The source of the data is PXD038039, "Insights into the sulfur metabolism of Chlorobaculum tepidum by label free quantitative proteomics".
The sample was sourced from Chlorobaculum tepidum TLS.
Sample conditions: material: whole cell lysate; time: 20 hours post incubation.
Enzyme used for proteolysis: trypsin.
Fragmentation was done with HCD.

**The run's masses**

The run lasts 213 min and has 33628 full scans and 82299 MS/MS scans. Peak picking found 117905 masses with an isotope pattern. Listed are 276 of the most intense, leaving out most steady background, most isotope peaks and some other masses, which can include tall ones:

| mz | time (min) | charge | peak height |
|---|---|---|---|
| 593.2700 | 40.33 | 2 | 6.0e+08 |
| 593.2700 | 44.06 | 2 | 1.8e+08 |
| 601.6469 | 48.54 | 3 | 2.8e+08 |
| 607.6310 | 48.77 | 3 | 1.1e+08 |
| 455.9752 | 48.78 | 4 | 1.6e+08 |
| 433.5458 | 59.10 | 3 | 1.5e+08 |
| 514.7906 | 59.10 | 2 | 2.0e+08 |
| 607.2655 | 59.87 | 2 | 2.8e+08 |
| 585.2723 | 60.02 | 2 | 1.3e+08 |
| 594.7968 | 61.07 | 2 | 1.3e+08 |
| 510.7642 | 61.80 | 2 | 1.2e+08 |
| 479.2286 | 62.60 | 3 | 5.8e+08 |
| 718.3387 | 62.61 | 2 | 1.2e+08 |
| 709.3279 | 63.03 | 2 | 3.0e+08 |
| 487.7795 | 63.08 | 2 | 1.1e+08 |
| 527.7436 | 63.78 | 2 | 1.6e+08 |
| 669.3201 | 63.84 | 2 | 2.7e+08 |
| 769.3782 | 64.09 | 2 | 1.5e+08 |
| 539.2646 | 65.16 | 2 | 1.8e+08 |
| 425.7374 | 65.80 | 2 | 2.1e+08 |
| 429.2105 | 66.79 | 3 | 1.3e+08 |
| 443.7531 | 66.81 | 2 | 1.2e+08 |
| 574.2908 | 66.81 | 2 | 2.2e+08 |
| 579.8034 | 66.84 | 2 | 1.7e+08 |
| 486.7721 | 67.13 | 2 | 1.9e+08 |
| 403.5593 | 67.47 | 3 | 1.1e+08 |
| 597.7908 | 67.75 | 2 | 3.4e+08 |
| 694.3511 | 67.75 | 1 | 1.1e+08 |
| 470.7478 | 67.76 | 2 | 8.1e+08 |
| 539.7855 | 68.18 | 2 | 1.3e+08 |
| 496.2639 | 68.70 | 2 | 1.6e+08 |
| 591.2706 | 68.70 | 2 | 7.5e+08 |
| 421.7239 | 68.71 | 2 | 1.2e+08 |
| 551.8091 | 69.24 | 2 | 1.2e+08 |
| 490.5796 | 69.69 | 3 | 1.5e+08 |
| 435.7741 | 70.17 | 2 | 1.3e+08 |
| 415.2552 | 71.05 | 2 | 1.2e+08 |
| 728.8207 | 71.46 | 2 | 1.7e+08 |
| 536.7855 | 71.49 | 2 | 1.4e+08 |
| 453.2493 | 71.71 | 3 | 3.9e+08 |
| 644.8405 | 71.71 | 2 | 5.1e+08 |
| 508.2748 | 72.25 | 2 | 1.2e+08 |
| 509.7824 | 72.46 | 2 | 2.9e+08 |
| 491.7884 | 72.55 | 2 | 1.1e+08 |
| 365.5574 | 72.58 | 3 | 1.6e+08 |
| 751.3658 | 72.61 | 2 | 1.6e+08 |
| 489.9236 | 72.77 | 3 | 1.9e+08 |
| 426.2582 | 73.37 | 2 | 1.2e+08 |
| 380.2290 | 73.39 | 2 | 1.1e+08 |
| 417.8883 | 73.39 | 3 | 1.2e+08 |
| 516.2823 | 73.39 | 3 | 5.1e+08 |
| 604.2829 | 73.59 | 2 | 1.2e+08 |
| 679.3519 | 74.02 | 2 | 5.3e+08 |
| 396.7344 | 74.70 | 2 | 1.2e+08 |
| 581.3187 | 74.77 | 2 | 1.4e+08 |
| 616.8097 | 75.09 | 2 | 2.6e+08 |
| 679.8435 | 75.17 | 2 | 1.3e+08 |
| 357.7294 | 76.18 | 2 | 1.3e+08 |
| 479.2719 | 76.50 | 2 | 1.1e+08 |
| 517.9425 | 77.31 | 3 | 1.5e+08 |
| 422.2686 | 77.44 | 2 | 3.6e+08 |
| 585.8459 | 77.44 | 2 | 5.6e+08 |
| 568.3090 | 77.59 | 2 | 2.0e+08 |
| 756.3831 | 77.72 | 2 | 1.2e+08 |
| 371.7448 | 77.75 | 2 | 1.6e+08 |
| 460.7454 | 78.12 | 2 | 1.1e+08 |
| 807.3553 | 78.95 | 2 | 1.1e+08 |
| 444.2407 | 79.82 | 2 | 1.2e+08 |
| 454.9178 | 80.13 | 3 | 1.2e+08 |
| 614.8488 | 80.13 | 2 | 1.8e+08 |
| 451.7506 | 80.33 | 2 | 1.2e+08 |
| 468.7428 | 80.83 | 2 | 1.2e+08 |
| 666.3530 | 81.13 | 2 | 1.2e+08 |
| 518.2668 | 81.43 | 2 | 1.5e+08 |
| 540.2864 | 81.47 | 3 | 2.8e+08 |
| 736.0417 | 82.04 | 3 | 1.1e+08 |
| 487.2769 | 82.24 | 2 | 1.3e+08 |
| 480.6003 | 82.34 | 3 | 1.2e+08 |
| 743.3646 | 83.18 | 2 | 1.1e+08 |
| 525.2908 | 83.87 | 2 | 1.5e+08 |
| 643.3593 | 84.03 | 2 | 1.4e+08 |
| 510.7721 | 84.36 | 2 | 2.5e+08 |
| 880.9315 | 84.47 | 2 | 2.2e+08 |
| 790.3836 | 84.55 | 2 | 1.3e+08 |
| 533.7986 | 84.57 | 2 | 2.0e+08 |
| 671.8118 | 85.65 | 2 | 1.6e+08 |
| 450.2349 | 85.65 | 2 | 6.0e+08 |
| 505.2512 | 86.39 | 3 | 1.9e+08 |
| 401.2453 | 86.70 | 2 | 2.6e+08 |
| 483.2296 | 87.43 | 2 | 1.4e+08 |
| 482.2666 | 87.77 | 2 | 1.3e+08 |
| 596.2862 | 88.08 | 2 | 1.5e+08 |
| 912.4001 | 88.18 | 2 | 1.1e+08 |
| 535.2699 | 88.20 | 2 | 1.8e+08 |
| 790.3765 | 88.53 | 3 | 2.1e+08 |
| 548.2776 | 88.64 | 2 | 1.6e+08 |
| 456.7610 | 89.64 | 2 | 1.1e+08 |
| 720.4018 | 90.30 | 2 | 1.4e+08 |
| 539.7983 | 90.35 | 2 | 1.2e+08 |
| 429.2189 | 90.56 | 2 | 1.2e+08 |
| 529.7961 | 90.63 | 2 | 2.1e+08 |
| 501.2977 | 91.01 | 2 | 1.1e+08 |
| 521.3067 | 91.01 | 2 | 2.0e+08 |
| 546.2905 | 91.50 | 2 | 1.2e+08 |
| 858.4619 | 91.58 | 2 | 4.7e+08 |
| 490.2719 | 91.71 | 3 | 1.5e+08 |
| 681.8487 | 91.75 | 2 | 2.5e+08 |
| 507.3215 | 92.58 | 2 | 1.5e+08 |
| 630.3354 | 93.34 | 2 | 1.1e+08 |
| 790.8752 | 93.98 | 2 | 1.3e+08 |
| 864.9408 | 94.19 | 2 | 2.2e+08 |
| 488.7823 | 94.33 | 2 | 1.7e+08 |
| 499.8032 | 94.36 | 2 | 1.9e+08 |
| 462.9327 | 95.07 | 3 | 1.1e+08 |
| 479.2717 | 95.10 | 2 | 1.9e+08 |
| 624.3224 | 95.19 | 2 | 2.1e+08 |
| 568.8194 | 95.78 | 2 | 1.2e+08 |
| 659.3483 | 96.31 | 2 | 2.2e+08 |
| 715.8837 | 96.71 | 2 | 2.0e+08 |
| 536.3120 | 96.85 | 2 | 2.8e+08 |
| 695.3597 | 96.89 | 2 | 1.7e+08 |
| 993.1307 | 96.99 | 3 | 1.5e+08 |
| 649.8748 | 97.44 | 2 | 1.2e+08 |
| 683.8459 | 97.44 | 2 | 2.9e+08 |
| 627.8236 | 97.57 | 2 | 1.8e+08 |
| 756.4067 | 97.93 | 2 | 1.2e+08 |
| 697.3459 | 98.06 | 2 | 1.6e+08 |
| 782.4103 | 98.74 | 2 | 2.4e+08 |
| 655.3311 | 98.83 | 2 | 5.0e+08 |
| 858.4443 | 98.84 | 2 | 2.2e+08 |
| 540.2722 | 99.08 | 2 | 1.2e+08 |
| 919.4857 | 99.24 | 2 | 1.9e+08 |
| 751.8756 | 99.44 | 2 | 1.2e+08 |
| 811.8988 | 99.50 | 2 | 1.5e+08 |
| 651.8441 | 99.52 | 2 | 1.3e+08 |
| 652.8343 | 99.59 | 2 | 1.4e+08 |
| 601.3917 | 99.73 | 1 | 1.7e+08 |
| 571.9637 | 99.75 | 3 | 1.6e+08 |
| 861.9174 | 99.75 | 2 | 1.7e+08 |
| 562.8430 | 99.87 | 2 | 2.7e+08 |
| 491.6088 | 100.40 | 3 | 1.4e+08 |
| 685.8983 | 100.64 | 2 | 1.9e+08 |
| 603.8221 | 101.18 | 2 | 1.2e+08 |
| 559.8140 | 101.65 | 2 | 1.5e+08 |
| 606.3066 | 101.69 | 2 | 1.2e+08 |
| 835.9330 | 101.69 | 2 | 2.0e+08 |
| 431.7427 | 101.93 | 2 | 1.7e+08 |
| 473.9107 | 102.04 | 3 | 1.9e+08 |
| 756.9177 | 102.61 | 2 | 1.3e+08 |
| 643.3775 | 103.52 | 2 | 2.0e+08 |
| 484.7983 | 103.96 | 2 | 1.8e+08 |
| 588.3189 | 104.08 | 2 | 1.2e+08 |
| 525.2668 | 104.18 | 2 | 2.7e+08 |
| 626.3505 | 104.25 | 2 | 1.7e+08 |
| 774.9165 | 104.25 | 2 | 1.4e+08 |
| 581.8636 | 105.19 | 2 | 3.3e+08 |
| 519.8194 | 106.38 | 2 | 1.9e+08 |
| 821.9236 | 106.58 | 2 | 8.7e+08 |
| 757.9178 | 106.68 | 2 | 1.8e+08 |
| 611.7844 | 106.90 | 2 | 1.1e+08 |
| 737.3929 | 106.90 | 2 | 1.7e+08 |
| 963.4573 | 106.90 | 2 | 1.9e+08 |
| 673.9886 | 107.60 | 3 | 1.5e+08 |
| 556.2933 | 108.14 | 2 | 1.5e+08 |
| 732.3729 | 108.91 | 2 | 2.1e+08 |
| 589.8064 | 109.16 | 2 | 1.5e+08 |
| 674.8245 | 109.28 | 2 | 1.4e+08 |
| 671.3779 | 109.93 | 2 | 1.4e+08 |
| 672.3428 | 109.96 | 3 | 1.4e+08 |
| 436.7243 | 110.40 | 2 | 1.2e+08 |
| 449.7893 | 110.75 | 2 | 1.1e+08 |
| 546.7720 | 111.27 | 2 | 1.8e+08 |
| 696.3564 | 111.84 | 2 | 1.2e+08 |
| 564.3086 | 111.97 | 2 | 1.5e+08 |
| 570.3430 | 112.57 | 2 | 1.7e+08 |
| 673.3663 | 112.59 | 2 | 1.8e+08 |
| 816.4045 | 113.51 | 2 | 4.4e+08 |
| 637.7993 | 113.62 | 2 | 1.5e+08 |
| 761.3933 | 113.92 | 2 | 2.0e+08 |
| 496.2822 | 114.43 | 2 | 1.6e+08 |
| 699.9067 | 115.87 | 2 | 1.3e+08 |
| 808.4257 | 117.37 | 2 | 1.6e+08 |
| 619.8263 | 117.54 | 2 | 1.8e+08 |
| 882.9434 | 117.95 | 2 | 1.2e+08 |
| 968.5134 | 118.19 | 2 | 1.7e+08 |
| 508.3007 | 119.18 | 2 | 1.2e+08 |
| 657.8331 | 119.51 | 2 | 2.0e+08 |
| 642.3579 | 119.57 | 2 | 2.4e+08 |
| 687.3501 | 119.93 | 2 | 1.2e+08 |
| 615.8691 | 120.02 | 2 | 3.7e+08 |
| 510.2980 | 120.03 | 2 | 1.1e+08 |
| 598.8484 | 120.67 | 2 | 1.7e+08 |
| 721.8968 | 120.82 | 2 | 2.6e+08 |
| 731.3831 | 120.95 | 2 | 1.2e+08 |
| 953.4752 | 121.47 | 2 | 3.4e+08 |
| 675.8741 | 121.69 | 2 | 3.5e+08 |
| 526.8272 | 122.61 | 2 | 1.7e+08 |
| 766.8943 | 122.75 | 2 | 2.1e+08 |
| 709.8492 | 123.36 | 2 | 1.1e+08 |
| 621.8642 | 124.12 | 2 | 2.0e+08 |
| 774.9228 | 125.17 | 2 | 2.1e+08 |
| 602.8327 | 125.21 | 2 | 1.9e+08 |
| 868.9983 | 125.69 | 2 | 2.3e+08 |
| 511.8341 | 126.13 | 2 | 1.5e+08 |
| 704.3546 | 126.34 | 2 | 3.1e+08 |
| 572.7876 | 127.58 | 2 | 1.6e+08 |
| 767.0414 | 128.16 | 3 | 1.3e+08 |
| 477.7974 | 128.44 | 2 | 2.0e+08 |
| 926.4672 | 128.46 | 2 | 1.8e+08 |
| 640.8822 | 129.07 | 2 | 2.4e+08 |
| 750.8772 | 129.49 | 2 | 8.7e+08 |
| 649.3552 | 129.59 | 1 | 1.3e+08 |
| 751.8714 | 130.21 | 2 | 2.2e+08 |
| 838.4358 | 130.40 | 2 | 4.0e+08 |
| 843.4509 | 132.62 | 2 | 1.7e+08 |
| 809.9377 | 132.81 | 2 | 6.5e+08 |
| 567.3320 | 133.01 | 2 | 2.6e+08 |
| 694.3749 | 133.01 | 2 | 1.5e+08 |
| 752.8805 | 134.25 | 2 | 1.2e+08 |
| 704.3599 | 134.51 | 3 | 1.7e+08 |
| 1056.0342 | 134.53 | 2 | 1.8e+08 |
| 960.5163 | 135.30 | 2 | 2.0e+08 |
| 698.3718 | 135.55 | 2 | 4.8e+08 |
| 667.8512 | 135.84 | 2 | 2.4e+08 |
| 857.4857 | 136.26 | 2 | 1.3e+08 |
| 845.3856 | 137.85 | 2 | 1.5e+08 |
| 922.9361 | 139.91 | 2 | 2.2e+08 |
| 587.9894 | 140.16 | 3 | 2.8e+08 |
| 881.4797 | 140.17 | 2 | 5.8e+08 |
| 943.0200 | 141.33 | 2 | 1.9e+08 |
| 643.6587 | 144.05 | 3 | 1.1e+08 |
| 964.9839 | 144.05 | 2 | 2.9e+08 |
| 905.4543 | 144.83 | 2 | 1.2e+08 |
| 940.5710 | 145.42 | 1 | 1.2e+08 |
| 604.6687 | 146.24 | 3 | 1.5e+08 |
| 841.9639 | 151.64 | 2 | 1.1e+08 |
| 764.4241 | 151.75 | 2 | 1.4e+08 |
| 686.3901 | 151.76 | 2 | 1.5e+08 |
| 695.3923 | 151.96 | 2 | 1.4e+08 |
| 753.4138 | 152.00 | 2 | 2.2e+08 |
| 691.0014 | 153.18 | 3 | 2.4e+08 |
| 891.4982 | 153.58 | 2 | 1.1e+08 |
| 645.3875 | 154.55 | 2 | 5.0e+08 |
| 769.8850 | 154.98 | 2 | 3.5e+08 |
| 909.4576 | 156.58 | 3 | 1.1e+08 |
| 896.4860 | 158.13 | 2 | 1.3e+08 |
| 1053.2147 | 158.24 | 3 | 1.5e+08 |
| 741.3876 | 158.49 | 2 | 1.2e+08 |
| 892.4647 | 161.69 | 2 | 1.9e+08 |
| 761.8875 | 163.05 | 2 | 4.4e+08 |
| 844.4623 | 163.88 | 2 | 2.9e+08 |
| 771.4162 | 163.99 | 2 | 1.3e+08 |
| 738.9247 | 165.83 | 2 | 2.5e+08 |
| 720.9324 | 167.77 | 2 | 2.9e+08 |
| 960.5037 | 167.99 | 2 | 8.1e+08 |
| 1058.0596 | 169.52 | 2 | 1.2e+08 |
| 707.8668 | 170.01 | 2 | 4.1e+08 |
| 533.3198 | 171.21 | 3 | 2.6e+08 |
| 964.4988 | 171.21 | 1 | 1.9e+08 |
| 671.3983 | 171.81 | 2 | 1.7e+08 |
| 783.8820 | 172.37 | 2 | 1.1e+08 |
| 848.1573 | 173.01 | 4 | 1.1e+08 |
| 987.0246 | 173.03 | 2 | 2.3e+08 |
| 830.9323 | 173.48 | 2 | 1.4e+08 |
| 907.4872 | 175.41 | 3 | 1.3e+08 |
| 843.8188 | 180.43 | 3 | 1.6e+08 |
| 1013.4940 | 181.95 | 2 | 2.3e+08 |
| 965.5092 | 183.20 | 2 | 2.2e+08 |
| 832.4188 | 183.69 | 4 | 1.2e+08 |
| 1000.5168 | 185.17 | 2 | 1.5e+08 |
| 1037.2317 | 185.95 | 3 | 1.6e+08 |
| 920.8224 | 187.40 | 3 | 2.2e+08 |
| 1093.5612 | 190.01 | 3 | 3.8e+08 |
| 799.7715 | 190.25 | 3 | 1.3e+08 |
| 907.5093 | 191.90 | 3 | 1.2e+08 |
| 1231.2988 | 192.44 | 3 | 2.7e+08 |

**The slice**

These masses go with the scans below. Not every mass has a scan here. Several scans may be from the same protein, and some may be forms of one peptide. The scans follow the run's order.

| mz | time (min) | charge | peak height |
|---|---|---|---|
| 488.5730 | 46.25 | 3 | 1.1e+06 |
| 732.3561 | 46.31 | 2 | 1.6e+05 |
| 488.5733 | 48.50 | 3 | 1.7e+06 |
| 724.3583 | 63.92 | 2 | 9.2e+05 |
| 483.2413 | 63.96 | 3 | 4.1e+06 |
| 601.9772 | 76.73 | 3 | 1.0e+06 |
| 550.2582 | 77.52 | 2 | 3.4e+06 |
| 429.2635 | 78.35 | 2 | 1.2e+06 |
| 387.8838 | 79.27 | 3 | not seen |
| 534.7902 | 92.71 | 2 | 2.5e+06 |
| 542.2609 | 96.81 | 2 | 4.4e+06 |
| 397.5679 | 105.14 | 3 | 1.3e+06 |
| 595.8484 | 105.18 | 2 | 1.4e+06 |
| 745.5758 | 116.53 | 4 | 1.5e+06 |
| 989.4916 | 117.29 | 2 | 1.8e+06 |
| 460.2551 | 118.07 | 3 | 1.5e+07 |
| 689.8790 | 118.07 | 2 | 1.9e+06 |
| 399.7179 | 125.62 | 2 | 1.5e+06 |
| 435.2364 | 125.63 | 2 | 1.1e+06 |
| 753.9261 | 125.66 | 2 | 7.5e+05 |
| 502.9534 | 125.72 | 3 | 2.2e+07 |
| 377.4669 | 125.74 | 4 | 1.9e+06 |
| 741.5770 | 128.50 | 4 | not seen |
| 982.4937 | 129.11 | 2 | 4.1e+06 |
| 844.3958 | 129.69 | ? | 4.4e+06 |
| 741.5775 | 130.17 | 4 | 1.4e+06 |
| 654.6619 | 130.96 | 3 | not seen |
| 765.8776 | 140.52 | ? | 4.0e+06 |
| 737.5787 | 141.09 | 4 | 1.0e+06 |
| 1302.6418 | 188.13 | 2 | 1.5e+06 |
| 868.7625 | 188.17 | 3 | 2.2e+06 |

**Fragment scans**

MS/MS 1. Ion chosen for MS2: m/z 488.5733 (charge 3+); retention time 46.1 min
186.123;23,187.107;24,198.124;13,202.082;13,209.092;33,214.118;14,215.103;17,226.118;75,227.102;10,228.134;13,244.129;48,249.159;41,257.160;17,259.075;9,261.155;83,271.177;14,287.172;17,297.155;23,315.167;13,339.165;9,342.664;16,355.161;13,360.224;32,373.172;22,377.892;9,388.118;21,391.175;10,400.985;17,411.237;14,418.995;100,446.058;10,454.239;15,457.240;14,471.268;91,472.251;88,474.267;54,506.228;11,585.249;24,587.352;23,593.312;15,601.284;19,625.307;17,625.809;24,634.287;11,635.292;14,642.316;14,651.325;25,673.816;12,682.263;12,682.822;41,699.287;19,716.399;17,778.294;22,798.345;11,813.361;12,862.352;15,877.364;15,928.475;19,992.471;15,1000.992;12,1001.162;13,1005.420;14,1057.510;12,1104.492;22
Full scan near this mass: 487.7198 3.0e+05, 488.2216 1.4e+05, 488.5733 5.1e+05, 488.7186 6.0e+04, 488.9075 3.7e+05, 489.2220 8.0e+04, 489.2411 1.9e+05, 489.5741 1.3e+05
Potential peptides:
* VDKEEM(+15.99)ELNVNK	almost certain, 99%
Source protein: arsenite-transporting ATPase (CT0348, Q8KFH8)
Annotation:
187.11 → a2
215.10 → b2
244.13 → y2-NH3
261.16 → y2
355.16 → int(DKE-H2O)
360.22 → y3
373.17 → int(DKE)
457.24 → y4-NH3
474.27 → y4
587.35 → y5
593.31 → y10-CH4SO^2
601.28 → b5
625.31 → y10^2
625.81 → y10^2 iso1
673.82 → y11-H2O^2
682.82 → y11^2
716.40 → y6
813.36 → b7-CH4SO
877.36 → b7
928.48 → y8-CH4SO
992.47 → y8
1057.51 → y9-CH4SO
1104.49 → b9

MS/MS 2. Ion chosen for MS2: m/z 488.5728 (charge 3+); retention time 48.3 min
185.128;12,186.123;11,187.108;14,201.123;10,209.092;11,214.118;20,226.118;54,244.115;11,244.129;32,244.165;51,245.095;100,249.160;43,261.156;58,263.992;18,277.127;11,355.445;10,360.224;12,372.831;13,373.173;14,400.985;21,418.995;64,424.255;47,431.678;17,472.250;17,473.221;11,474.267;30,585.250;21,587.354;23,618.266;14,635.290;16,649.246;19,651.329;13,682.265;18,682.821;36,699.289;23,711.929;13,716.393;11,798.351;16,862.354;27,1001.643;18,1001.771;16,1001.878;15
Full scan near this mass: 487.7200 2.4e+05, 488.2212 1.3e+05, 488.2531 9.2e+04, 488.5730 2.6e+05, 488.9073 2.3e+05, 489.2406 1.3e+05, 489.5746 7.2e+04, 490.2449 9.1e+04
The same precursor as scan 1, but 2 min later. Recurring here: that scan's y2, y3, y4, y5, y6 and y11^2.
Potential peptides:
* VDKEEM(+15.99)ELNVNK	almost certain, 99%
Source protein: arsenite-transporting ATPase (CT0348, Q8KFH8)
Annotation:
187.11 → a2
244.13 → y2-NH3
261.16 → y2
360.22 → y3
373.17 → int(DKE)
474.27 → y4
587.35 → y5
682.82 → y11^2
716.39 → y6

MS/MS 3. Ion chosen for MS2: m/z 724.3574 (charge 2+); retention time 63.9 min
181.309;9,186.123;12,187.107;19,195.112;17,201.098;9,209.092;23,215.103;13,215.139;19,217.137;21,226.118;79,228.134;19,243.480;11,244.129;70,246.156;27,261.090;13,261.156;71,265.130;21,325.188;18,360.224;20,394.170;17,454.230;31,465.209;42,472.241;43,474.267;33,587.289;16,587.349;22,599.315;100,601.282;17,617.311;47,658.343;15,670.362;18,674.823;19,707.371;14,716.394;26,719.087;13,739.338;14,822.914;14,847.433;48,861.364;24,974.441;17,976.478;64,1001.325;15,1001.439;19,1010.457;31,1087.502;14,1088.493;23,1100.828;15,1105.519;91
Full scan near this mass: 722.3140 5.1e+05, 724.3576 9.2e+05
Compared with scan 2, this peptide measures about 16.00 Da lighter. The peaks in common include scan 2's y2, y3, y4, y5 and y6. Moved by the same mass, divided by the ion's charge: scan 2's y11^2 to 674.82.
Potential peptides:
* VDKEEMELNVNK	almost certain, 99%
Source protein: arsenite-transporting ATPase (CT0348, Q8KFH8)
Annotation:
187.11 → a2
215.10 → b2
228.13 → int(LN)
244.13 → y2-NH3
261.09 → int(EM)
261.16 → y2
325.19 → b3-H2O
360.22 → y3
454.23 → b4-H2O
472.24 → b4
474.27 → y4
587.35 → y5
601.28 → b5
617.31 → y10^2
674.82 → y11^2
716.39 → y6
847.43 → y7
861.36 → b7
974.44 → b8
976.48 → y8
1087.50 → y9-H2O
1088.49 → b9
1105.52 → y9

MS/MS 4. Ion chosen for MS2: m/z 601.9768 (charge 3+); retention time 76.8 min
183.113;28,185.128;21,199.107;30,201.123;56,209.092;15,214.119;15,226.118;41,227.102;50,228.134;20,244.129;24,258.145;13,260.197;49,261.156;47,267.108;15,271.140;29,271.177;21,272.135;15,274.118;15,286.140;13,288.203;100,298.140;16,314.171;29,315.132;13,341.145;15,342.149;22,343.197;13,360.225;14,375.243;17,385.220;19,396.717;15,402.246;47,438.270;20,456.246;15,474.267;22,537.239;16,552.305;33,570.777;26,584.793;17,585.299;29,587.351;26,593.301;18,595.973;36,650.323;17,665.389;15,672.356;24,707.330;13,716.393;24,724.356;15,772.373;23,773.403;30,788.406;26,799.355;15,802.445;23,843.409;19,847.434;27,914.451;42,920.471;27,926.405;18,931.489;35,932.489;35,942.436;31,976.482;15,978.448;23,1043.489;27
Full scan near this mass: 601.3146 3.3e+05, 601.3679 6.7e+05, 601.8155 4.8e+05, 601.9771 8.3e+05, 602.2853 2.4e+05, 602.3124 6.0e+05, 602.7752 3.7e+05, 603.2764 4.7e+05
Relative to scan 3, this peptide measures about 356.21 Da heavier. Shared peaks include that scan's y2, y3, y4, y5, y6, y7 and y8.
Potential peptides:
* EVKVDKEEMELNVNK	almost certain, 99%
Source protein: arsenite-transporting ATPase (CT0348, Q8KFH8)
Annotation:
201.12 → a2
244.13 → y2-NH3
261.16 → y2
343.20 → y3-NH3
360.23 → y3
438.27 → b4-H2O
456.25 → int(ELNV)
474.27 → y4
587.35 → y5
595.97 → precursor-H2O^3
716.39 → y6
724.36 → y12^2
788.41 → y13^2
847.43 → y7
976.48 → y8
Probably mixed in: NGVEHIYEIK (2+, m/z 601.31): y2 260.20, b3 271.14, b5 537.24, y4 552.31, b6 650.32, y5 665.39, y6 802.45, y7 931.49, b8 942.44

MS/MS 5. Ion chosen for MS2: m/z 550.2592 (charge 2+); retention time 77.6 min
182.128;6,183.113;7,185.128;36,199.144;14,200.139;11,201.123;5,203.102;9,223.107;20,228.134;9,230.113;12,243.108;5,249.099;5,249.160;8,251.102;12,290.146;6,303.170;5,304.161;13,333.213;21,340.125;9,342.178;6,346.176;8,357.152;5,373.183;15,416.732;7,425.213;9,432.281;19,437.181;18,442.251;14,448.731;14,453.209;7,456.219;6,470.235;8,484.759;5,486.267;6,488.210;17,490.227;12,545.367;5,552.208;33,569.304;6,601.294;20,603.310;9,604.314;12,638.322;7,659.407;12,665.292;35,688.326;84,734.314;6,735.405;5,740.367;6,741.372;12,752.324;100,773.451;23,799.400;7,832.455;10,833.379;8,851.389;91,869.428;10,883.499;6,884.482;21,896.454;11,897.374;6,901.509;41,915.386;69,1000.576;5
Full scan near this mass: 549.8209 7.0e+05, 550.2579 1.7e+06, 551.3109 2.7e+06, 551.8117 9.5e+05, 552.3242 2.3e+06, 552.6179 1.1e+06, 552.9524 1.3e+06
Potential peptides:
* ALYSLDM(+15.99)DR	almost certain, 99%
Source protein: arsenite-transporting ATPase (CT0348, Q8KFH8)
Annotation:
185.13 → b2
290.15 → y2
373.18 → y3-CH4SO
437.18 → y3
488.21 → y4-CH4SO
552.21 → y4
601.29 → y5-CH4SO
665.29 → y5
688.33 → y6-CH4SO
734.31 → y6-H2O
752.32 → y6
851.39 → y7-CH4SO
897.37 → y7-H2O
915.39 → y7

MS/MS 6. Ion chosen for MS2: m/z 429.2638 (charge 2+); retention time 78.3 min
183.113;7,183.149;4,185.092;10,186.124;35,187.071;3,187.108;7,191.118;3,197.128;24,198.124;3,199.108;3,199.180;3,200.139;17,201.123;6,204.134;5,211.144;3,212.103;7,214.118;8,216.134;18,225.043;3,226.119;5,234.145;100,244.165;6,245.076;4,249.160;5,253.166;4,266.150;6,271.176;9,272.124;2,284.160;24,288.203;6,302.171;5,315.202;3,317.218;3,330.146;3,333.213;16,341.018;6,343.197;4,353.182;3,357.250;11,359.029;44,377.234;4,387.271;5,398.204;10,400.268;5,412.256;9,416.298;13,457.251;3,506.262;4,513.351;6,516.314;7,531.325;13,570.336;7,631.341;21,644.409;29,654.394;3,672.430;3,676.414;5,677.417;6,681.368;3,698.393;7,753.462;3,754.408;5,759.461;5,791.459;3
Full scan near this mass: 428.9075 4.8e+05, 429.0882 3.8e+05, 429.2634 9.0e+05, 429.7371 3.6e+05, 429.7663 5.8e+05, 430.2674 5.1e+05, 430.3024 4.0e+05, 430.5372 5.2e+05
Potential peptides:
* NVLDKLR	highly likely, 95%
Source protein: arsenite-transporting ATPase (CT0348, Q8KFH8)
Annotation:
186.12 → a2
214.12 → b2
271.18 → y2-NH3
288.20 → y2
416.30 → y3
531.33 → y4
644.41 → y5

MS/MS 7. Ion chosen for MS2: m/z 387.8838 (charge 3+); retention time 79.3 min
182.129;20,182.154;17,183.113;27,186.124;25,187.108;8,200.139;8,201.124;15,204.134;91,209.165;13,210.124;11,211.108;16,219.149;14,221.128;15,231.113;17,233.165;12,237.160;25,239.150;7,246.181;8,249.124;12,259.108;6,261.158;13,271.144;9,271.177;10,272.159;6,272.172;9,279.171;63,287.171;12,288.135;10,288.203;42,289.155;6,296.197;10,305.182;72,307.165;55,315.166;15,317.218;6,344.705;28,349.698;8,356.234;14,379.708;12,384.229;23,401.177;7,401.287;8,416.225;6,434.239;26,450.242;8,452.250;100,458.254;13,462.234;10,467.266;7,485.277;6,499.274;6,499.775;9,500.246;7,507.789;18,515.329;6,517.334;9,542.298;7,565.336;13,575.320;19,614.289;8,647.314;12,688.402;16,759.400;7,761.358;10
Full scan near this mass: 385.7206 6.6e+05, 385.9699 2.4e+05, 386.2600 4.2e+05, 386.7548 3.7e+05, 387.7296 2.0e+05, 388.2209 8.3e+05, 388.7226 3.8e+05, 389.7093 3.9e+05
Potential peptides:
* FVREDNILR	almost certain, 99%
Source protein: arsenite-transporting ATPase (CT0348, Q8KFH8)
Annotation:
219.15 → a2
271.18 → y2-NH3
288.20 → y2
307.17 → y5-NH3^2
401.29 → y3
458.25 → y7^2
499.27 → y8-NH3^2
507.79 → y8^2
515.33 → y4
647.31 → b5
759.40 → y6
761.36 → b6

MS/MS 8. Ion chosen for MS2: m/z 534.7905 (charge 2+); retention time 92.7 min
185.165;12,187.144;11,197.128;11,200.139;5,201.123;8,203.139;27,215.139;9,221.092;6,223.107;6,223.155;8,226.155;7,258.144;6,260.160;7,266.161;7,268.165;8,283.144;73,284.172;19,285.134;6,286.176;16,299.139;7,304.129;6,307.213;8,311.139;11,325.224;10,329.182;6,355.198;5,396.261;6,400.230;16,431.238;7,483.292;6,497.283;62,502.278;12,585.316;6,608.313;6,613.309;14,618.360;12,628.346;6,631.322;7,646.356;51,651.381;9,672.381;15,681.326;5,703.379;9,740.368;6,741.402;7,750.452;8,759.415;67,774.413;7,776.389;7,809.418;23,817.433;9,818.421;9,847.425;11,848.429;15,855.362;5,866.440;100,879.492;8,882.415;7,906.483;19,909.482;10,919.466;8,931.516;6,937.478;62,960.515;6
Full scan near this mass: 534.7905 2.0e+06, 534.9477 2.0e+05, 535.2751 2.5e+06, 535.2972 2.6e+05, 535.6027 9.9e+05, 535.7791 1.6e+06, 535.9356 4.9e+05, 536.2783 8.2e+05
Potential peptides:
* KPVASYYGAL	almost certain, 99%
Source protein: Glutamine synthetase (glnA, Q8KCK4)
Annotation:
203.14 → y2
226.16 → b2
258.14 → int(VAS)
260.16 → y3
268.17 → int(PVA)
307.21 → b3-H2O
325.22 → b3
355.20 → int(PVAS)
396.26 → b4
483.29 → b5
618.36 → a6
628.35 → b6-H2O
646.36 → b6
681.33 → int(PVASYY)
809.42 → b7
848.43 → b8-H2O
866.44 → b8
909.48 → a9
919.47 → b9-H2O
937.48 → b9

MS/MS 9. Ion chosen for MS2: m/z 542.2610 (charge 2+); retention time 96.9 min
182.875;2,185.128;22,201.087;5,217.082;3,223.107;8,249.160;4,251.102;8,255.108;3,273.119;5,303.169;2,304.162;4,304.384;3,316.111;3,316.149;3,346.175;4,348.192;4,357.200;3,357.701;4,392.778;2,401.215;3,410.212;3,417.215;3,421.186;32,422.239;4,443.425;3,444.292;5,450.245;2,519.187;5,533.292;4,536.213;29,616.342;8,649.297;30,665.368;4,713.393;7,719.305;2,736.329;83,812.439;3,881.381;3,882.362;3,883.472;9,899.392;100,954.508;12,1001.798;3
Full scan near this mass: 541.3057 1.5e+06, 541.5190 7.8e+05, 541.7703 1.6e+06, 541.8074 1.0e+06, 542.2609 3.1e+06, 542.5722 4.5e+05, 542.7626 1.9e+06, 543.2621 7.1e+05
Compared with scan 5, the neutral mass is about 16.00 Da lighter. Recurring here: scan 5's b2. Moved by the same mass: scan 5's y3 to 421.19, y4 to 536.21, y5 to 649.30, y6 to 736.33, y7 to 899.39.
Potential peptides:
* ALYSLDMDR	almost certain, 99%
Source protein: arsenite-transporting ATPase (CT0348, Q8KFH8)
Annotation:
185.13 → b2
223.11 → int(YS-CO)
251.10 → int(YS)
273.12 → y2-NH3
316.15 → y5-H2O^2
348.19 → b3
417.22 → b4-H2O
421.19 → y3
519.19 → y4-NH3
536.21 → y4
649.30 → y5
719.31 → y6-NH3
736.33 → y6
881.38 → y7-H2O
882.36 → y7-NH3
899.39 → y7

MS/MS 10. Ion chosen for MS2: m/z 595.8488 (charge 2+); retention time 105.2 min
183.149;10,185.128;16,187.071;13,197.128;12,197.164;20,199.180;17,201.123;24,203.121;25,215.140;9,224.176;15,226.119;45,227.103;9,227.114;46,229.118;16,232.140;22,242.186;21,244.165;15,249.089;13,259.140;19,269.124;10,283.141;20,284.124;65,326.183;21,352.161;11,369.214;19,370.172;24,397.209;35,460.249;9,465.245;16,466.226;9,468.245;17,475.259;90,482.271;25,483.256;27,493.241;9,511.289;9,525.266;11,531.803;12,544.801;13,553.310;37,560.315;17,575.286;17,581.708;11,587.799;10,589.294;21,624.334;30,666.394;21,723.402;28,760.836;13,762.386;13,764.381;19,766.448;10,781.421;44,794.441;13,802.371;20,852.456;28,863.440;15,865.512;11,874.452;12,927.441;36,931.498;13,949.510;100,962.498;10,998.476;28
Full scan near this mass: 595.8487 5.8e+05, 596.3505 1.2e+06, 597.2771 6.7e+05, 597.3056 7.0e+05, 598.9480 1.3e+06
Potential peptides:
* KLPADIAGVVAH	almost certain, 99%
Source protein: Glutamine synthetase (glnA, Q8KCK4)
Annotation:
224.18 → b2-H2O
227.11 → y2
242.19 → b2
284.12 → int(PAD)
326.18 → y3
397.21 → int(LPAD)
468.25 → int(PADIA)
475.26 → y10^2
482.27 → y5
525.27 → int(PADIAG)
531.80 → y11^2
553.31 → y6
666.39 → y7
766.45 → b8
781.42 → y8
852.46 → y9
865.51 → b9
931.50 → y10-H2O
949.51 → y10

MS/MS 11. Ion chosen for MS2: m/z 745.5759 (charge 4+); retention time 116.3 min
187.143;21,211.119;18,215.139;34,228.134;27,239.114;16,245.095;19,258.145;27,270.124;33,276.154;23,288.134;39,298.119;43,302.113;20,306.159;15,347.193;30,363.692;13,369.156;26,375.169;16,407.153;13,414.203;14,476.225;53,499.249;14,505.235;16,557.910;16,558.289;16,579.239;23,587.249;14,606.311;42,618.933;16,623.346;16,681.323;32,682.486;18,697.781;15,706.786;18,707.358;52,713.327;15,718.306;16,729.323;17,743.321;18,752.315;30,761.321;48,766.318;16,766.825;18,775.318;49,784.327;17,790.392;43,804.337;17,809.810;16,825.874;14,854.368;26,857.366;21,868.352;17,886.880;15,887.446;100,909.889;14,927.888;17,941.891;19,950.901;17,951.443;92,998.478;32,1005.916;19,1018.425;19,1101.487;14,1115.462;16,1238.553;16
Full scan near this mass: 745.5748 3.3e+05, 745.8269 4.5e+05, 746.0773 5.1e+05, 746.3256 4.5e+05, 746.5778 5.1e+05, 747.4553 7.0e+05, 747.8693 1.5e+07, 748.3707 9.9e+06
Potential peptides:
* EWAM(+15.99)EHGATHYTHWFQPM(+15.99)TGTTAEK	highly likely, 90%
Source protein: Glutamine synthetase (glnA, Q8KCK4)
Annotation:
258.15 → y2-H2O
276.15 → y2
288.13 → a2
298.12 → b2-H2O
347.19 → y3
369.16 → b3-H2O
476.23 → y9^2
606.31 → y6
706.79 → b12-H2O^2
707.36 → y7
775.32 → b13-H2O^2
784.33 → b13^2
790.39 → y8-CH4SO
825.87 → y14^2
868.35 → b14-H2O^2
887.45 → y9-CH4SO
941.89 → b15-H2O^2
950.90 → b15^2
951.44 → y9
1005.92 → b16-H2O^2

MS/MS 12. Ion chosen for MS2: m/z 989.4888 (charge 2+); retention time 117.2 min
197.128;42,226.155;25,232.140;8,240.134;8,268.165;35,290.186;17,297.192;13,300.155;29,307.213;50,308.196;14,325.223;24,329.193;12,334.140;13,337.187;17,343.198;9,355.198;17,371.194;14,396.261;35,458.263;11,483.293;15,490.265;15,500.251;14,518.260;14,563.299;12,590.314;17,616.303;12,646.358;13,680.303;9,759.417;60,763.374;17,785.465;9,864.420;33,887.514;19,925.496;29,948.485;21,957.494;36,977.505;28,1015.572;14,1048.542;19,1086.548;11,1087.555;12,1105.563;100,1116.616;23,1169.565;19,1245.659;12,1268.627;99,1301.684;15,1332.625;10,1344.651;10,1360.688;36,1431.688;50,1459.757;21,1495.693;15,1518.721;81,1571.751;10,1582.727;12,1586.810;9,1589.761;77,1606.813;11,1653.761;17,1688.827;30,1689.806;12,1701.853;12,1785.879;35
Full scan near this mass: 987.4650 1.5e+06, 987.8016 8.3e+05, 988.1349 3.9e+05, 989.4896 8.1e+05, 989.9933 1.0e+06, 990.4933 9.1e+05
Compared with scan 8, the neutral mass is about 909.40 Da heavier. Recurring here: scan 8's b2, b3, b4, b5 and b6. Moved by the same mass: scan 8's y3 to 1169.57 (y11 here).
Potential peptides:
* KPVASYYGALTFGTEAM(+15.99)R	more likely than not, 80%
* PKVASYYGALTFGTEAM(+15.99)R	less likely, 5%
Source protein: Glutamine synthetase (glnA, Q8KCK4), if the peptide is right
Annotation (best match):
226.16 → b2
307.21 → b3-H2O
308.20 → b3-NH3
325.22 → b3
329.19 → y3-CH4SO
396.26 → b4
483.29 → b5
616.30 → y6-CH4SO
646.36 → b6
680.30 → y6
763.37 → y7-CH4SO
864.42 → y8-CH4SO
957.49 → precursor-CH4SO^2
977.51 → y9-CH4SO
1048.54 → y10-CH4SO
1105.56 → y11-CH4SO
1169.57 → y11
1268.63 → y12-CH4SO
1332.63 → y12
1431.69 → y13-CH4SO
1495.69 → y13
1518.72 → y14-CH4SO
1582.73 → y14
1589.76 → y15-CH4SO
1653.76 → y15
1688.83 → y16-CH4SO
1785.88 → y17-CH4SO

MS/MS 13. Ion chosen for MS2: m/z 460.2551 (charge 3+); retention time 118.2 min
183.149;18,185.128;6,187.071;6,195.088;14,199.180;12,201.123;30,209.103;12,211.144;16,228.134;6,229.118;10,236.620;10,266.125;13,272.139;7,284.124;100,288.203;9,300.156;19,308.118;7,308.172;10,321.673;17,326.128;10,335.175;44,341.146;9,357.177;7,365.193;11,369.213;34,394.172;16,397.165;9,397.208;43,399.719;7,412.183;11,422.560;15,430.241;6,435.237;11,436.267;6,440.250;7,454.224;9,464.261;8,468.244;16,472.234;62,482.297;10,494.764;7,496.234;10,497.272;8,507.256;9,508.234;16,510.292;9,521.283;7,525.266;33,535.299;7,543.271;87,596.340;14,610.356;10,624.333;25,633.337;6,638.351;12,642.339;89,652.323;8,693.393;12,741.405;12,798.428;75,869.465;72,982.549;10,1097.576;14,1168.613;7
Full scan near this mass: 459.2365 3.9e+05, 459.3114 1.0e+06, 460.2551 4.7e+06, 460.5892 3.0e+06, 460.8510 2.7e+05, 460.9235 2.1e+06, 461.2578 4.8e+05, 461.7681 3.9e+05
Potential peptides:
* LPADIAGVVAHGMK	almost certain, 99%
Source protein: Glutamine synthetase (glnA, Q8KCK4)
Annotation:
183.15 → a2
185.13 → int(IA)
187.07 → int(AD)
195.09 → int(HG)
201.12 → int(DI-CO)
209.10 → int(AH)
211.14 → b2
228.13 → int(AGV)
229.12 → int(DI)
236.62 → y4^2
266.13 → int(AHG)
272.14 → y5^2
284.12 → int(PAD)
300.16 → int(ADI)
308.17 → int(VAH)
321.67 → y6^2
326.13 → int(HGM)
335.18 → y3
357.18 → int(DIAG)
365.19 → int(VAHG)
369.21 → a4
397.17 → int(AHGM)
397.21 → b4
399.72 → y8^2
422.56 → y13^3
435.24 → y9^2
454.22 → y4-H2O
468.24 → int(PADIA)
472.23 → y4
482.30 → a5
510.29 → b5
525.27 → int(PADIAG)
543.27 → y5
610.36 → a7
624.33 → y13-H2O^2
633.34 → y13^2
638.35 → b7
642.34 → y6
741.41 → y7
798.43 → y8
869.47 → y9
982.55 → y10
1097.58 → y11
1168.61 → y12

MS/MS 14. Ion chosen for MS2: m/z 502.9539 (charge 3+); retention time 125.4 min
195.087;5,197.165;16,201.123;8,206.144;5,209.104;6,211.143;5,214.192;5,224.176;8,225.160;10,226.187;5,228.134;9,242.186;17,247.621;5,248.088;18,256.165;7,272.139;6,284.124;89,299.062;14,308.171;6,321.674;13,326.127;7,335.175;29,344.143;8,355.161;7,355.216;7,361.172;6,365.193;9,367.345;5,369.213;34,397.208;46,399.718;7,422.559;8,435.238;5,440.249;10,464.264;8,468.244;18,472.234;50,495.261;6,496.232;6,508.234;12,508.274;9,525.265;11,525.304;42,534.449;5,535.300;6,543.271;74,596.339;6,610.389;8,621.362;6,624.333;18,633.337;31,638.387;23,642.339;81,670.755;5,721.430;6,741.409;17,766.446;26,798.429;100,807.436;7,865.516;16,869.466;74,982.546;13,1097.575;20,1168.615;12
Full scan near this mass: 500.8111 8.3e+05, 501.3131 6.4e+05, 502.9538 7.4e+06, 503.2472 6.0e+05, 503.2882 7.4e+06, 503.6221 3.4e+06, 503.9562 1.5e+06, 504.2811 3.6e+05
Against scan 13, the neutral mass is about 128.10 Da heavier. Shared peaks include scan 13's y8^2, y9, y9^2, y10, y11, y12, y13^2 and y13^3. Shifted by that mass: that scan's b4 to 525.30 (b5 here), b5 to 638.39 (b6 here), b7 to 766.45 (b8 here).
Potential peptides:
* KLPADIAGVVAHGMK	almost certain, 99%
Source protein: Glutamine synthetase (glnA, Q8KCK4)
Annotation:
195.09 → int(HG)
209.10 → int(AH)
211.14 → int(LP)
214.19 → a2
224.18 → b2-H2O
225.16 → b2-NH3
228.13 → int(AGV)
242.19 → b2
256.17 → int(GVV)
272.14 → y5^2
284.12 → int(PAD)
308.17 → int(VAH)
321.67 → y6^2
326.13 → int(HGM)
335.18 → y3
355.22 → b7^2
365.19 → int(VAHG)
397.21 → int(LPAD)
399.72 → y8^2
422.56 → y13^3
435.24 → y9^2
468.24 → int(PADIA)
472.23 → y4
508.27 → b5-NH3
525.27 → int(PADIAG)
525.30 → b5
543.27 → y5
610.39 → a6
621.36 → b6-NH3
624.33 → y13-H2O^2
633.34 → y13^2
638.39 → b6
642.34 → y6
741.41 → y7
766.45 → b8
798.43 → y8
865.52 → b9
869.47 → y9
982.55 → y10
1097.58 → y11
1168.62 → y12

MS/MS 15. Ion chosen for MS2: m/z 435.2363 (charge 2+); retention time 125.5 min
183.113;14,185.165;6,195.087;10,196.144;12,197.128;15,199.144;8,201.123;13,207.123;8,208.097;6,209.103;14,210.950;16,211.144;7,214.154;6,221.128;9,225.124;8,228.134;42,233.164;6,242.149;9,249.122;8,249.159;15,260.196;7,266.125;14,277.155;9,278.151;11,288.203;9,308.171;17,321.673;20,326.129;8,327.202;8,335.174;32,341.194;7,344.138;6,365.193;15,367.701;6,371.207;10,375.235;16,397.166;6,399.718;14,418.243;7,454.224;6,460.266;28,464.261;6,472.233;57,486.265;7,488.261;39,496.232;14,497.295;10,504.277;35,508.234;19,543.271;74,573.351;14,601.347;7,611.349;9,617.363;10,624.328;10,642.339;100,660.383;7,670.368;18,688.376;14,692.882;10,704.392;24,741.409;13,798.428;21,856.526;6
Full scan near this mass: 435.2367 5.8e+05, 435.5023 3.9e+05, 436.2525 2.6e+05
Relative to scan 13, this peptide measures about 509.29 Da lighter. Recurring here: that scan's y3, y4, y5, y6, y6^2, y7, y8 and y8^2.
Potential peptides:
* AGVVAHGMK	almost certain, 99%
Source protein: Glutamine synthetase (glnA, Q8KCK4)
Annotation:
228.13 → b3
266.13 → int(AHG)
278.15 → y2
308.17 → int(VAH)
321.67 → y6^2
326.13 → int(HGM)
327.20 → b4
335.17 → y3
365.19 → int(VAHG)
371.21 → y7^2
397.17 → int(AHGM)
399.72 → y8^2
454.22 → y4-H2O
472.23 → y4
543.27 → y5
642.34 → y6
741.41 → y7
798.43 → y8

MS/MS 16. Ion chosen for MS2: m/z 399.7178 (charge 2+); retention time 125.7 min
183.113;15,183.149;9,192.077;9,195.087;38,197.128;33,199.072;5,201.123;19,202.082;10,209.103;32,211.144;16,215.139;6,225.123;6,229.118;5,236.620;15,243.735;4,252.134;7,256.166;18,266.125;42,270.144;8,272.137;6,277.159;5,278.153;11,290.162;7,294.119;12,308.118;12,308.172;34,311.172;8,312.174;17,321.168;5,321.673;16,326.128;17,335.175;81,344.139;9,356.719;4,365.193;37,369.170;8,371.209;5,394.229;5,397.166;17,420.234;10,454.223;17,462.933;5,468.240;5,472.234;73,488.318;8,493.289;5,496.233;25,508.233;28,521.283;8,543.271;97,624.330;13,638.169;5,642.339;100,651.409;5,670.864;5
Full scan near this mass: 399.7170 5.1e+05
Against scan 15, this peptide measures about 71.04 Da lighter. The two peak together, so the shorter may have broken off the longer in the ion source. Recurring here: that scan's y2, y3, y4, y5, y6, y6^2 and y7^2. Shifted by that mass: that scan's b4 to 256.17 (b3 here).
Potential peptides:
* GVVAHGMK	almost certain, 99%
Source protein: Glutamine synthetase (glnA, Q8KCK4)
Annotation:
195.09 → int(HG)
209.10 → int(AH)
236.62 → y4^2
256.17 → b3
266.13 → int(AHG)
272.14 → y5^2
278.15 → y2
308.17 → int(VAH)
321.67 → y6^2
326.13 → int(HGM)
335.18 → y3
365.19 → int(VAHG)
371.21 → y7^2
397.17 → int(AHGM)
454.22 → y4-H2O
472.23 → y4
493.29 → a6
521.28 → b6
543.27 → y5
642.34 → y6

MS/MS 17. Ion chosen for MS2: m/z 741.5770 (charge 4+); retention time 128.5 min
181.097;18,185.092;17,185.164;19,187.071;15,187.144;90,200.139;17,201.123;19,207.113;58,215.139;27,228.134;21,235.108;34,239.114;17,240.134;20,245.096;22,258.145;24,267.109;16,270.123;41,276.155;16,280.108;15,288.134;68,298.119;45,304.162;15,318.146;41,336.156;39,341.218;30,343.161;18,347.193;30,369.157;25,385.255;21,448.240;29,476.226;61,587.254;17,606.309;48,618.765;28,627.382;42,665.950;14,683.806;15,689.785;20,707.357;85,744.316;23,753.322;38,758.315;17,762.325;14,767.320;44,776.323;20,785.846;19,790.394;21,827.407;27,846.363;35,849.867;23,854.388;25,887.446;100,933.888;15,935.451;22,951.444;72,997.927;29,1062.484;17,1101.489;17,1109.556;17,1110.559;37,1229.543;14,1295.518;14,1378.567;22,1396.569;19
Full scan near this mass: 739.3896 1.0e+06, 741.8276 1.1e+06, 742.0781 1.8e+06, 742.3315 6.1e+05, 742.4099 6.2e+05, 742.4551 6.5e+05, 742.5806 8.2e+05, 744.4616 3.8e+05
Against scan 11, this peptide measures about 16.00 Da lighter. The peaks in common include scan 11's y2, y3, y6, y7, y9 and y9^2. Shifted by that mass, divided by the ion's charge: that scan's b13^2 to 776.32.
Potential peptides:
* EWAMEHGATHYTHWFQPM(+15.99)TGTTAEK	highly likely, 90%
Source protein: Glutamine synthetase (glnA, Q8KCK4)
Annotation:
258.15 → y2-H2O
276.16 → y2
288.13 → a2
298.12 → b2-H2O
347.19 → y3
369.16 → b3-H2O
448.24 → y4
476.23 → y9^2
606.31 → y6
707.36 → y7
767.32 → b13-H2O^2
776.32 → b13^2
790.39 → y8-CH4SO
854.39 → y8
887.45 → y9-CH4SO
933.89 → b15-H2O^2
951.44 → y9
997.93 → b16-H2O^2
1062.48 → y10-NH3
1295.52 → b11-H2O
1396.57 → b12-H2O

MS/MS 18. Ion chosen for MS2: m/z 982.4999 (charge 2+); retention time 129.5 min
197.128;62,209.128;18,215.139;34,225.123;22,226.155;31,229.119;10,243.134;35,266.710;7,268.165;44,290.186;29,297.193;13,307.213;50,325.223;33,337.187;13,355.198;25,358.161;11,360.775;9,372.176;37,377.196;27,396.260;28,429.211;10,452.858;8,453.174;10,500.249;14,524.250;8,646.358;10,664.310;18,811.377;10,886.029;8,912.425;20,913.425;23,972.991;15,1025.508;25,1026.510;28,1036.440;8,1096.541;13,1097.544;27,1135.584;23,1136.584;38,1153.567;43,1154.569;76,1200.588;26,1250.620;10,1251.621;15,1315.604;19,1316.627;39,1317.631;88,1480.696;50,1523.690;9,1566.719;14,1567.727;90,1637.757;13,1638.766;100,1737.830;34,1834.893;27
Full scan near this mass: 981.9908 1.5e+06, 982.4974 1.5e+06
Potential peptides:
* KPVASYYGALTFGTEAMR with an M+2 precursor	almost certain, 98%
Source protein: Glutamine synthetase (glnA, Q8KCK4)
Annotation:
209.13 → b2-NH3
226.16 → b2
268.17 → int(PVA)
307.21 → b3-H2O
325.22 → b3
355.20 → int(PVAS)
377.20 → y3
396.26 → b4
646.36 → b6
664.31 → y6
811.38 → y7
912.43 → y8
913.43 → y8 iso1
1025.51 → y9
1026.51 → y9 iso1
1096.54 → y10
1097.54 → y10 iso1
1153.57 → y11
1154.57 → y11 iso1
1316.63 → y12
1317.63 → y12 iso1
1566.72 → y14
1567.73 → y14 iso1
1637.76 → y15
1638.77 → y15 iso1

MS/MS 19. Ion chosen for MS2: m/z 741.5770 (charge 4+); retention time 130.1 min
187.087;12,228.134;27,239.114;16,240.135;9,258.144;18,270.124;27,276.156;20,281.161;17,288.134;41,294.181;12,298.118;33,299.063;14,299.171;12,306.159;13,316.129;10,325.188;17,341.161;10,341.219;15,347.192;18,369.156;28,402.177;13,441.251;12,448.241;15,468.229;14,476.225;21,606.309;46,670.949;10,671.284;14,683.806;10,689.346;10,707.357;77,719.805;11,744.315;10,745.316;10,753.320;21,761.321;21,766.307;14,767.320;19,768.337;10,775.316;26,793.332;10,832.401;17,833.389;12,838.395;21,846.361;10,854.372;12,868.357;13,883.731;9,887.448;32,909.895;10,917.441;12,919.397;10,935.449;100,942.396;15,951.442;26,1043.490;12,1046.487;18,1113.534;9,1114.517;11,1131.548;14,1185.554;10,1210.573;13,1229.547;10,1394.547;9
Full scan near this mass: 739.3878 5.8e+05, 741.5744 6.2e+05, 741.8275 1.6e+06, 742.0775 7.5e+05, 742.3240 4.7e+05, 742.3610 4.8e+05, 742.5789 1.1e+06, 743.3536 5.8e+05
The same precursor as scan 17, but 2 min later. A modification may sit on another residue here, which would move the fragments between the two sites. Shared peaks include that scan's y2, y3, y4, y6 and y7.
Potential peptides:
* EWAM(+15.99)EHGATHYTHWFQPMTGTTAEK	highly likely, 90%
Source protein: Glutamine synthetase (glnA, Q8KCK4)
Annotation:
239.11 → int(TH)
258.14 → y2-H2O
276.16 → y2
288.13 → a2
298.12 → b2-H2O
316.13 → b2
347.19 → y3
369.16 → b3-H2O
402.18 → int(THY)
448.24 → y4
468.23 → y9^2
606.31 → y6
689.35 → y7-H2O
707.36 → y7
775.32 → b13-H2O^2
838.40 → y8
868.36 → b14-H2O^2
917.44 → y9-H2O
935.45 → y9
1046.49 → y10-NH3
1210.57 → y11

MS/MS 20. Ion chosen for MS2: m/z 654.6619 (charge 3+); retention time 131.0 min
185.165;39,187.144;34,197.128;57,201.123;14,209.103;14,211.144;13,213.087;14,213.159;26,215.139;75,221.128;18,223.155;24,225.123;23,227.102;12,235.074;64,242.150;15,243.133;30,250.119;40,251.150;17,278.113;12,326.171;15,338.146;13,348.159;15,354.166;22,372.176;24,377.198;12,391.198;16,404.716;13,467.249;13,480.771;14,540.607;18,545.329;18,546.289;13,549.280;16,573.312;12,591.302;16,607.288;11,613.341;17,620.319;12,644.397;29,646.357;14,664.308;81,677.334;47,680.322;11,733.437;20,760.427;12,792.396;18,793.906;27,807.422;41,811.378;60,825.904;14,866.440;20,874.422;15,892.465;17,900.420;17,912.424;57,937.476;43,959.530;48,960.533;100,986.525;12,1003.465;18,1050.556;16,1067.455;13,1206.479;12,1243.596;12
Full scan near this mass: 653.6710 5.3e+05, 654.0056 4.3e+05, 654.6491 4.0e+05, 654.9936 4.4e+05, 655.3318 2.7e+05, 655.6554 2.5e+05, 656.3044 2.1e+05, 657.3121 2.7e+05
Relative to scan 8, the neutral mass is about 893.40 Da heavier. The peaks in common include that scan's b6, b8 and b9.
Potential peptides:
* KPVASYYGALTFGTEAMR	almost certain, 99%
Source protein: Glutamine synthetase (glnA, Q8KCK4)
Annotation:
242.15 → b5^2
377.20 → y3
607.29 → y5
646.36 → b6
664.31 → y6
792.40 → b7-NH3
811.38 → y7
866.44 → b8
912.42 → y8
937.48 → b9
1050.56 → b10

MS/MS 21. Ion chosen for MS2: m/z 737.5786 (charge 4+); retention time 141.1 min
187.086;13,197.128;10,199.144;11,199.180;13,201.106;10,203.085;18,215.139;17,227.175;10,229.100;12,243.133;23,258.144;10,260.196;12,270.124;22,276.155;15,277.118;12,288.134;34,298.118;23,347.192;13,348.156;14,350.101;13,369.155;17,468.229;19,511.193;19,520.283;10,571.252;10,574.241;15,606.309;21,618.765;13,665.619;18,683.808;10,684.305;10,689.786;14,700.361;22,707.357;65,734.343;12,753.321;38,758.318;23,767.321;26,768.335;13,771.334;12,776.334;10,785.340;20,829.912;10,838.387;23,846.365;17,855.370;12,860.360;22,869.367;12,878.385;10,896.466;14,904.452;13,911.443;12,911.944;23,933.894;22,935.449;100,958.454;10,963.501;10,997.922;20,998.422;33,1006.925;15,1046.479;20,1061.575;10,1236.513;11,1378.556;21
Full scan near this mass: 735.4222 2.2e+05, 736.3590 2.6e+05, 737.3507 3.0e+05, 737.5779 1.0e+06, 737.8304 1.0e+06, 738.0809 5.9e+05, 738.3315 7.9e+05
Relative to scan 17, the neutral mass is about 15.99 Da lighter. The peaks in common include scan 17's y2, y3, y6 and y7. Moved by the same mass, divided by the ion's charge: that scan's y9 to 935.45, y9^2 to 468.23.
Potential peptides:
* EWAMEHGATHYTHWFQPMTGTTAEK	highly likely, 90%
Source protein: Glutamine synthetase (glnA, Q8KCK4)
Annotation:
201.11 → int(PM-CO)
203.09 → int(AM)
229.10 → int(PM)
258.14 → y2-H2O
276.16 → y2
288.13 → a2
298.12 → b2-H2O
347.19 → y3
369.16 → b3-H2O
468.23 → y9^2
606.31 → y6
707.36 → y7
767.32 → b13-H2O^2
860.36 → b14-H2O^2
869.37 → b14^2
933.89 → b15-H2O^2
935.45 → y9
997.92 → b16-H2O^2
998.42 → b16-NH3^2
1006.93 → b16^2
1046.48 → y10-NH3

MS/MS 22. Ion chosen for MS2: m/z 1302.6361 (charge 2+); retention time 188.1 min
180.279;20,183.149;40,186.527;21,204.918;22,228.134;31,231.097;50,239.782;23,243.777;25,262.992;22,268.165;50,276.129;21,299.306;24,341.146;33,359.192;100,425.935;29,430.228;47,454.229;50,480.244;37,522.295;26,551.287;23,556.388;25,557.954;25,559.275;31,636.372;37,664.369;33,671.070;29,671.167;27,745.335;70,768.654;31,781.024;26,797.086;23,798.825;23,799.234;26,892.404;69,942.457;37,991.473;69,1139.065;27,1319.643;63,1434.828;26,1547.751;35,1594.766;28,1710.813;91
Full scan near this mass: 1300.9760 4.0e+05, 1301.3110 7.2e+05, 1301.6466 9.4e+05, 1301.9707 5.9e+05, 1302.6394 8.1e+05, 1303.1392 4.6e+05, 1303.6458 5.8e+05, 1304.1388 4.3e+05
Potential peptides:
* TEPIGPDALYDISQIVFGEEAPDK	highly likely, 90%
Source protein: arsenite-transporting ATPase (CT0348, Q8KFH8)
Annotation:
231.10 → b2
268.17 → int(PIG)
341.15 → int(GPDA)
359.19 → y3
430.23 → y4
480.24 → b5-H2O
559.28 → y5
745.34 → y7
892.40 → y8
991.47 → y9
1139.07 → y21^2
1319.64 → y12
1547.75 → y14
1710.81 → y15

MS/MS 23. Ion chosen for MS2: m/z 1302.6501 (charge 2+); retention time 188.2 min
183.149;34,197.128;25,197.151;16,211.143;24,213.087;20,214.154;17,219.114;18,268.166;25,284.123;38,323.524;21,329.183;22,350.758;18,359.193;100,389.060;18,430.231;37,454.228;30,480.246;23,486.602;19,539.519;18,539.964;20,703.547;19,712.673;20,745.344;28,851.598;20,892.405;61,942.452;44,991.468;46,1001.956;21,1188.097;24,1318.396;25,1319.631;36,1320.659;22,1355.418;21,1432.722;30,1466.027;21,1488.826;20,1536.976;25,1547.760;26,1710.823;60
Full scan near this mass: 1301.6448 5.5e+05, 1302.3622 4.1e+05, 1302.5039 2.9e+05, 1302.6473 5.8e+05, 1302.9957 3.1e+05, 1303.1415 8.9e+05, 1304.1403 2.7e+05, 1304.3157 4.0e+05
The same precursor as scan 22 and at about the same time. Recurring here: that scan's y3, y4, y7, y8, y9, y12, y14 and y15.
Potential peptides:
* TEPIGPDALYDISQIVFGEEAPDK	highly likely, 90%
Source protein: arsenite-transporting ATPase (CT0348, Q8KFH8)
Annotation:
183.15 → int(PI-CO)
211.14 → int(PI)
213.09 → b2-H2O
268.17 → int(PIG)
284.12 → int(PDA)
329.18 → int(ISQ)
359.19 → y3
430.23 → y4
480.25 → b5-H2O
745.34 → y7
892.41 → y8
991.47 → y9
1319.63 → y12
1432.72 → y13
1547.76 → y14
1710.82 → y15

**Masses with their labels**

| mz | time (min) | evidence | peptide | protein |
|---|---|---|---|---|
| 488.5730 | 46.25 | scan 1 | VDKEEM(+15.99)ELNVNK | arsenite-transporting ATPase (Q8KFH8) |
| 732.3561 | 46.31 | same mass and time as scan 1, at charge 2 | VDKEEM(+15.99)ELNVNK | arsenite-transporting ATPase (Q8KFH8) |
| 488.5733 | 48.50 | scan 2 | VDKEEM(+15.99)ELNVNK | arsenite-transporting ATPase (Q8KFH8) |
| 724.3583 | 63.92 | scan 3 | VDKEEMELNVNK | arsenite-transporting ATPase (Q8KFH8) |
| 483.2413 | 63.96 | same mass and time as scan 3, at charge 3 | VDKEEMELNVNK | arsenite-transporting ATPase (Q8KFH8) |
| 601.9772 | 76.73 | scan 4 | EVKVDKEEMELNVNK | arsenite-transporting ATPase (Q8KFH8) |
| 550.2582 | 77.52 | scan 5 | ALYSLDM(+15.99)DR | arsenite-transporting ATPase (Q8KFH8) |
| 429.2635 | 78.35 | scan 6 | NVLDKLR | arsenite-transporting ATPase (Q8KFH8) |
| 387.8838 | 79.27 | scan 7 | FVREDNILR | arsenite-transporting ATPase (Q8KFH8) |
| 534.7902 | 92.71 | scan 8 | KPVASYYGAL | glnA |
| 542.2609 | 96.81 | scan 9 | ALYSLDMDR | arsenite-transporting ATPase (Q8KFH8) |
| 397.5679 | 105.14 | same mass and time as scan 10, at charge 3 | KLPADIAGVVAH | glnA |
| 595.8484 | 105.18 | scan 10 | KLPADIAGVVAH | glnA |
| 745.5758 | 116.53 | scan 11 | EWAM(+15.99)EHGATHYTHWFQPM(+15.99)TGTTAEK | glnA |
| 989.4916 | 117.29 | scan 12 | KPVASYYGALTFGTEAM(+15.99)R (uncertain) | glnA, if the peptide is right |
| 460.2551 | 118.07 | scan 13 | LPADIAGVVAHGMK | glnA |
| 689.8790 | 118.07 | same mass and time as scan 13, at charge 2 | LPADIAGVVAHGMK | glnA |
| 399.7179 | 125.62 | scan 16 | GVVAHGMK | glnA |
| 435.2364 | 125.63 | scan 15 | AGVVAHGMK | glnA |
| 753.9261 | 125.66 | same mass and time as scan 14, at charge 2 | KLPADIAGVVAHGMK | glnA |
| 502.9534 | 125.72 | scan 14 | KLPADIAGVVAHGMK | glnA |
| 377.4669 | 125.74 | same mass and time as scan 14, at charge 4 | KLPADIAGVVAHGMK | glnA |
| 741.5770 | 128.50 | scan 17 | EWAMEHGATHYTHWFQPM(+15.99)TGTTAEK | glnA |
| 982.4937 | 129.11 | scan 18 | KPVASYYGALTFGTEAMR with an M+2 precursor | glnA |
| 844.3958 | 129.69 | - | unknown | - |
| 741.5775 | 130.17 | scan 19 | EWAM(+15.99)EHGATHYTHWFQPMTGTTAEK | glnA |
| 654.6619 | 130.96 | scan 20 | KPVASYYGALTFGTEAMR | glnA |
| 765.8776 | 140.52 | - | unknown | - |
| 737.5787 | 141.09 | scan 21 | EWAMEHGATHYTHWFQPMTGTTAEK | glnA |
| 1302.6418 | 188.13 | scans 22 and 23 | TEPIGPDALYDISQIVFGEEAPDK | arsenite-transporting ATPase (Q8KFH8) |
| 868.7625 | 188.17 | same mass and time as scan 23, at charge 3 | TEPIGPDALYDISQIVFGEEAPDK | arsenite-transporting ATPase (Q8KFH8) |

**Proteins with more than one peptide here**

- Scans 1, 2, 3, 4, 5, 6, 7, 9, 22 and 23: 6 peptides of arsenite-transporting ATPase (CT0348, Q8KFH8). These scans cover residues 300-323, 386-403 and 408-429 of its 436 residues.
- Scans 8, 10, 11, 13, 14, 15, 16, 17, 18, 19, 20 and 21: 8 peptides of Glutamine synthetase (glnA, Q8KCK4). These scans cover residues 7-24 and 44-83 of its 714 residues. Scan 12 may belong here too.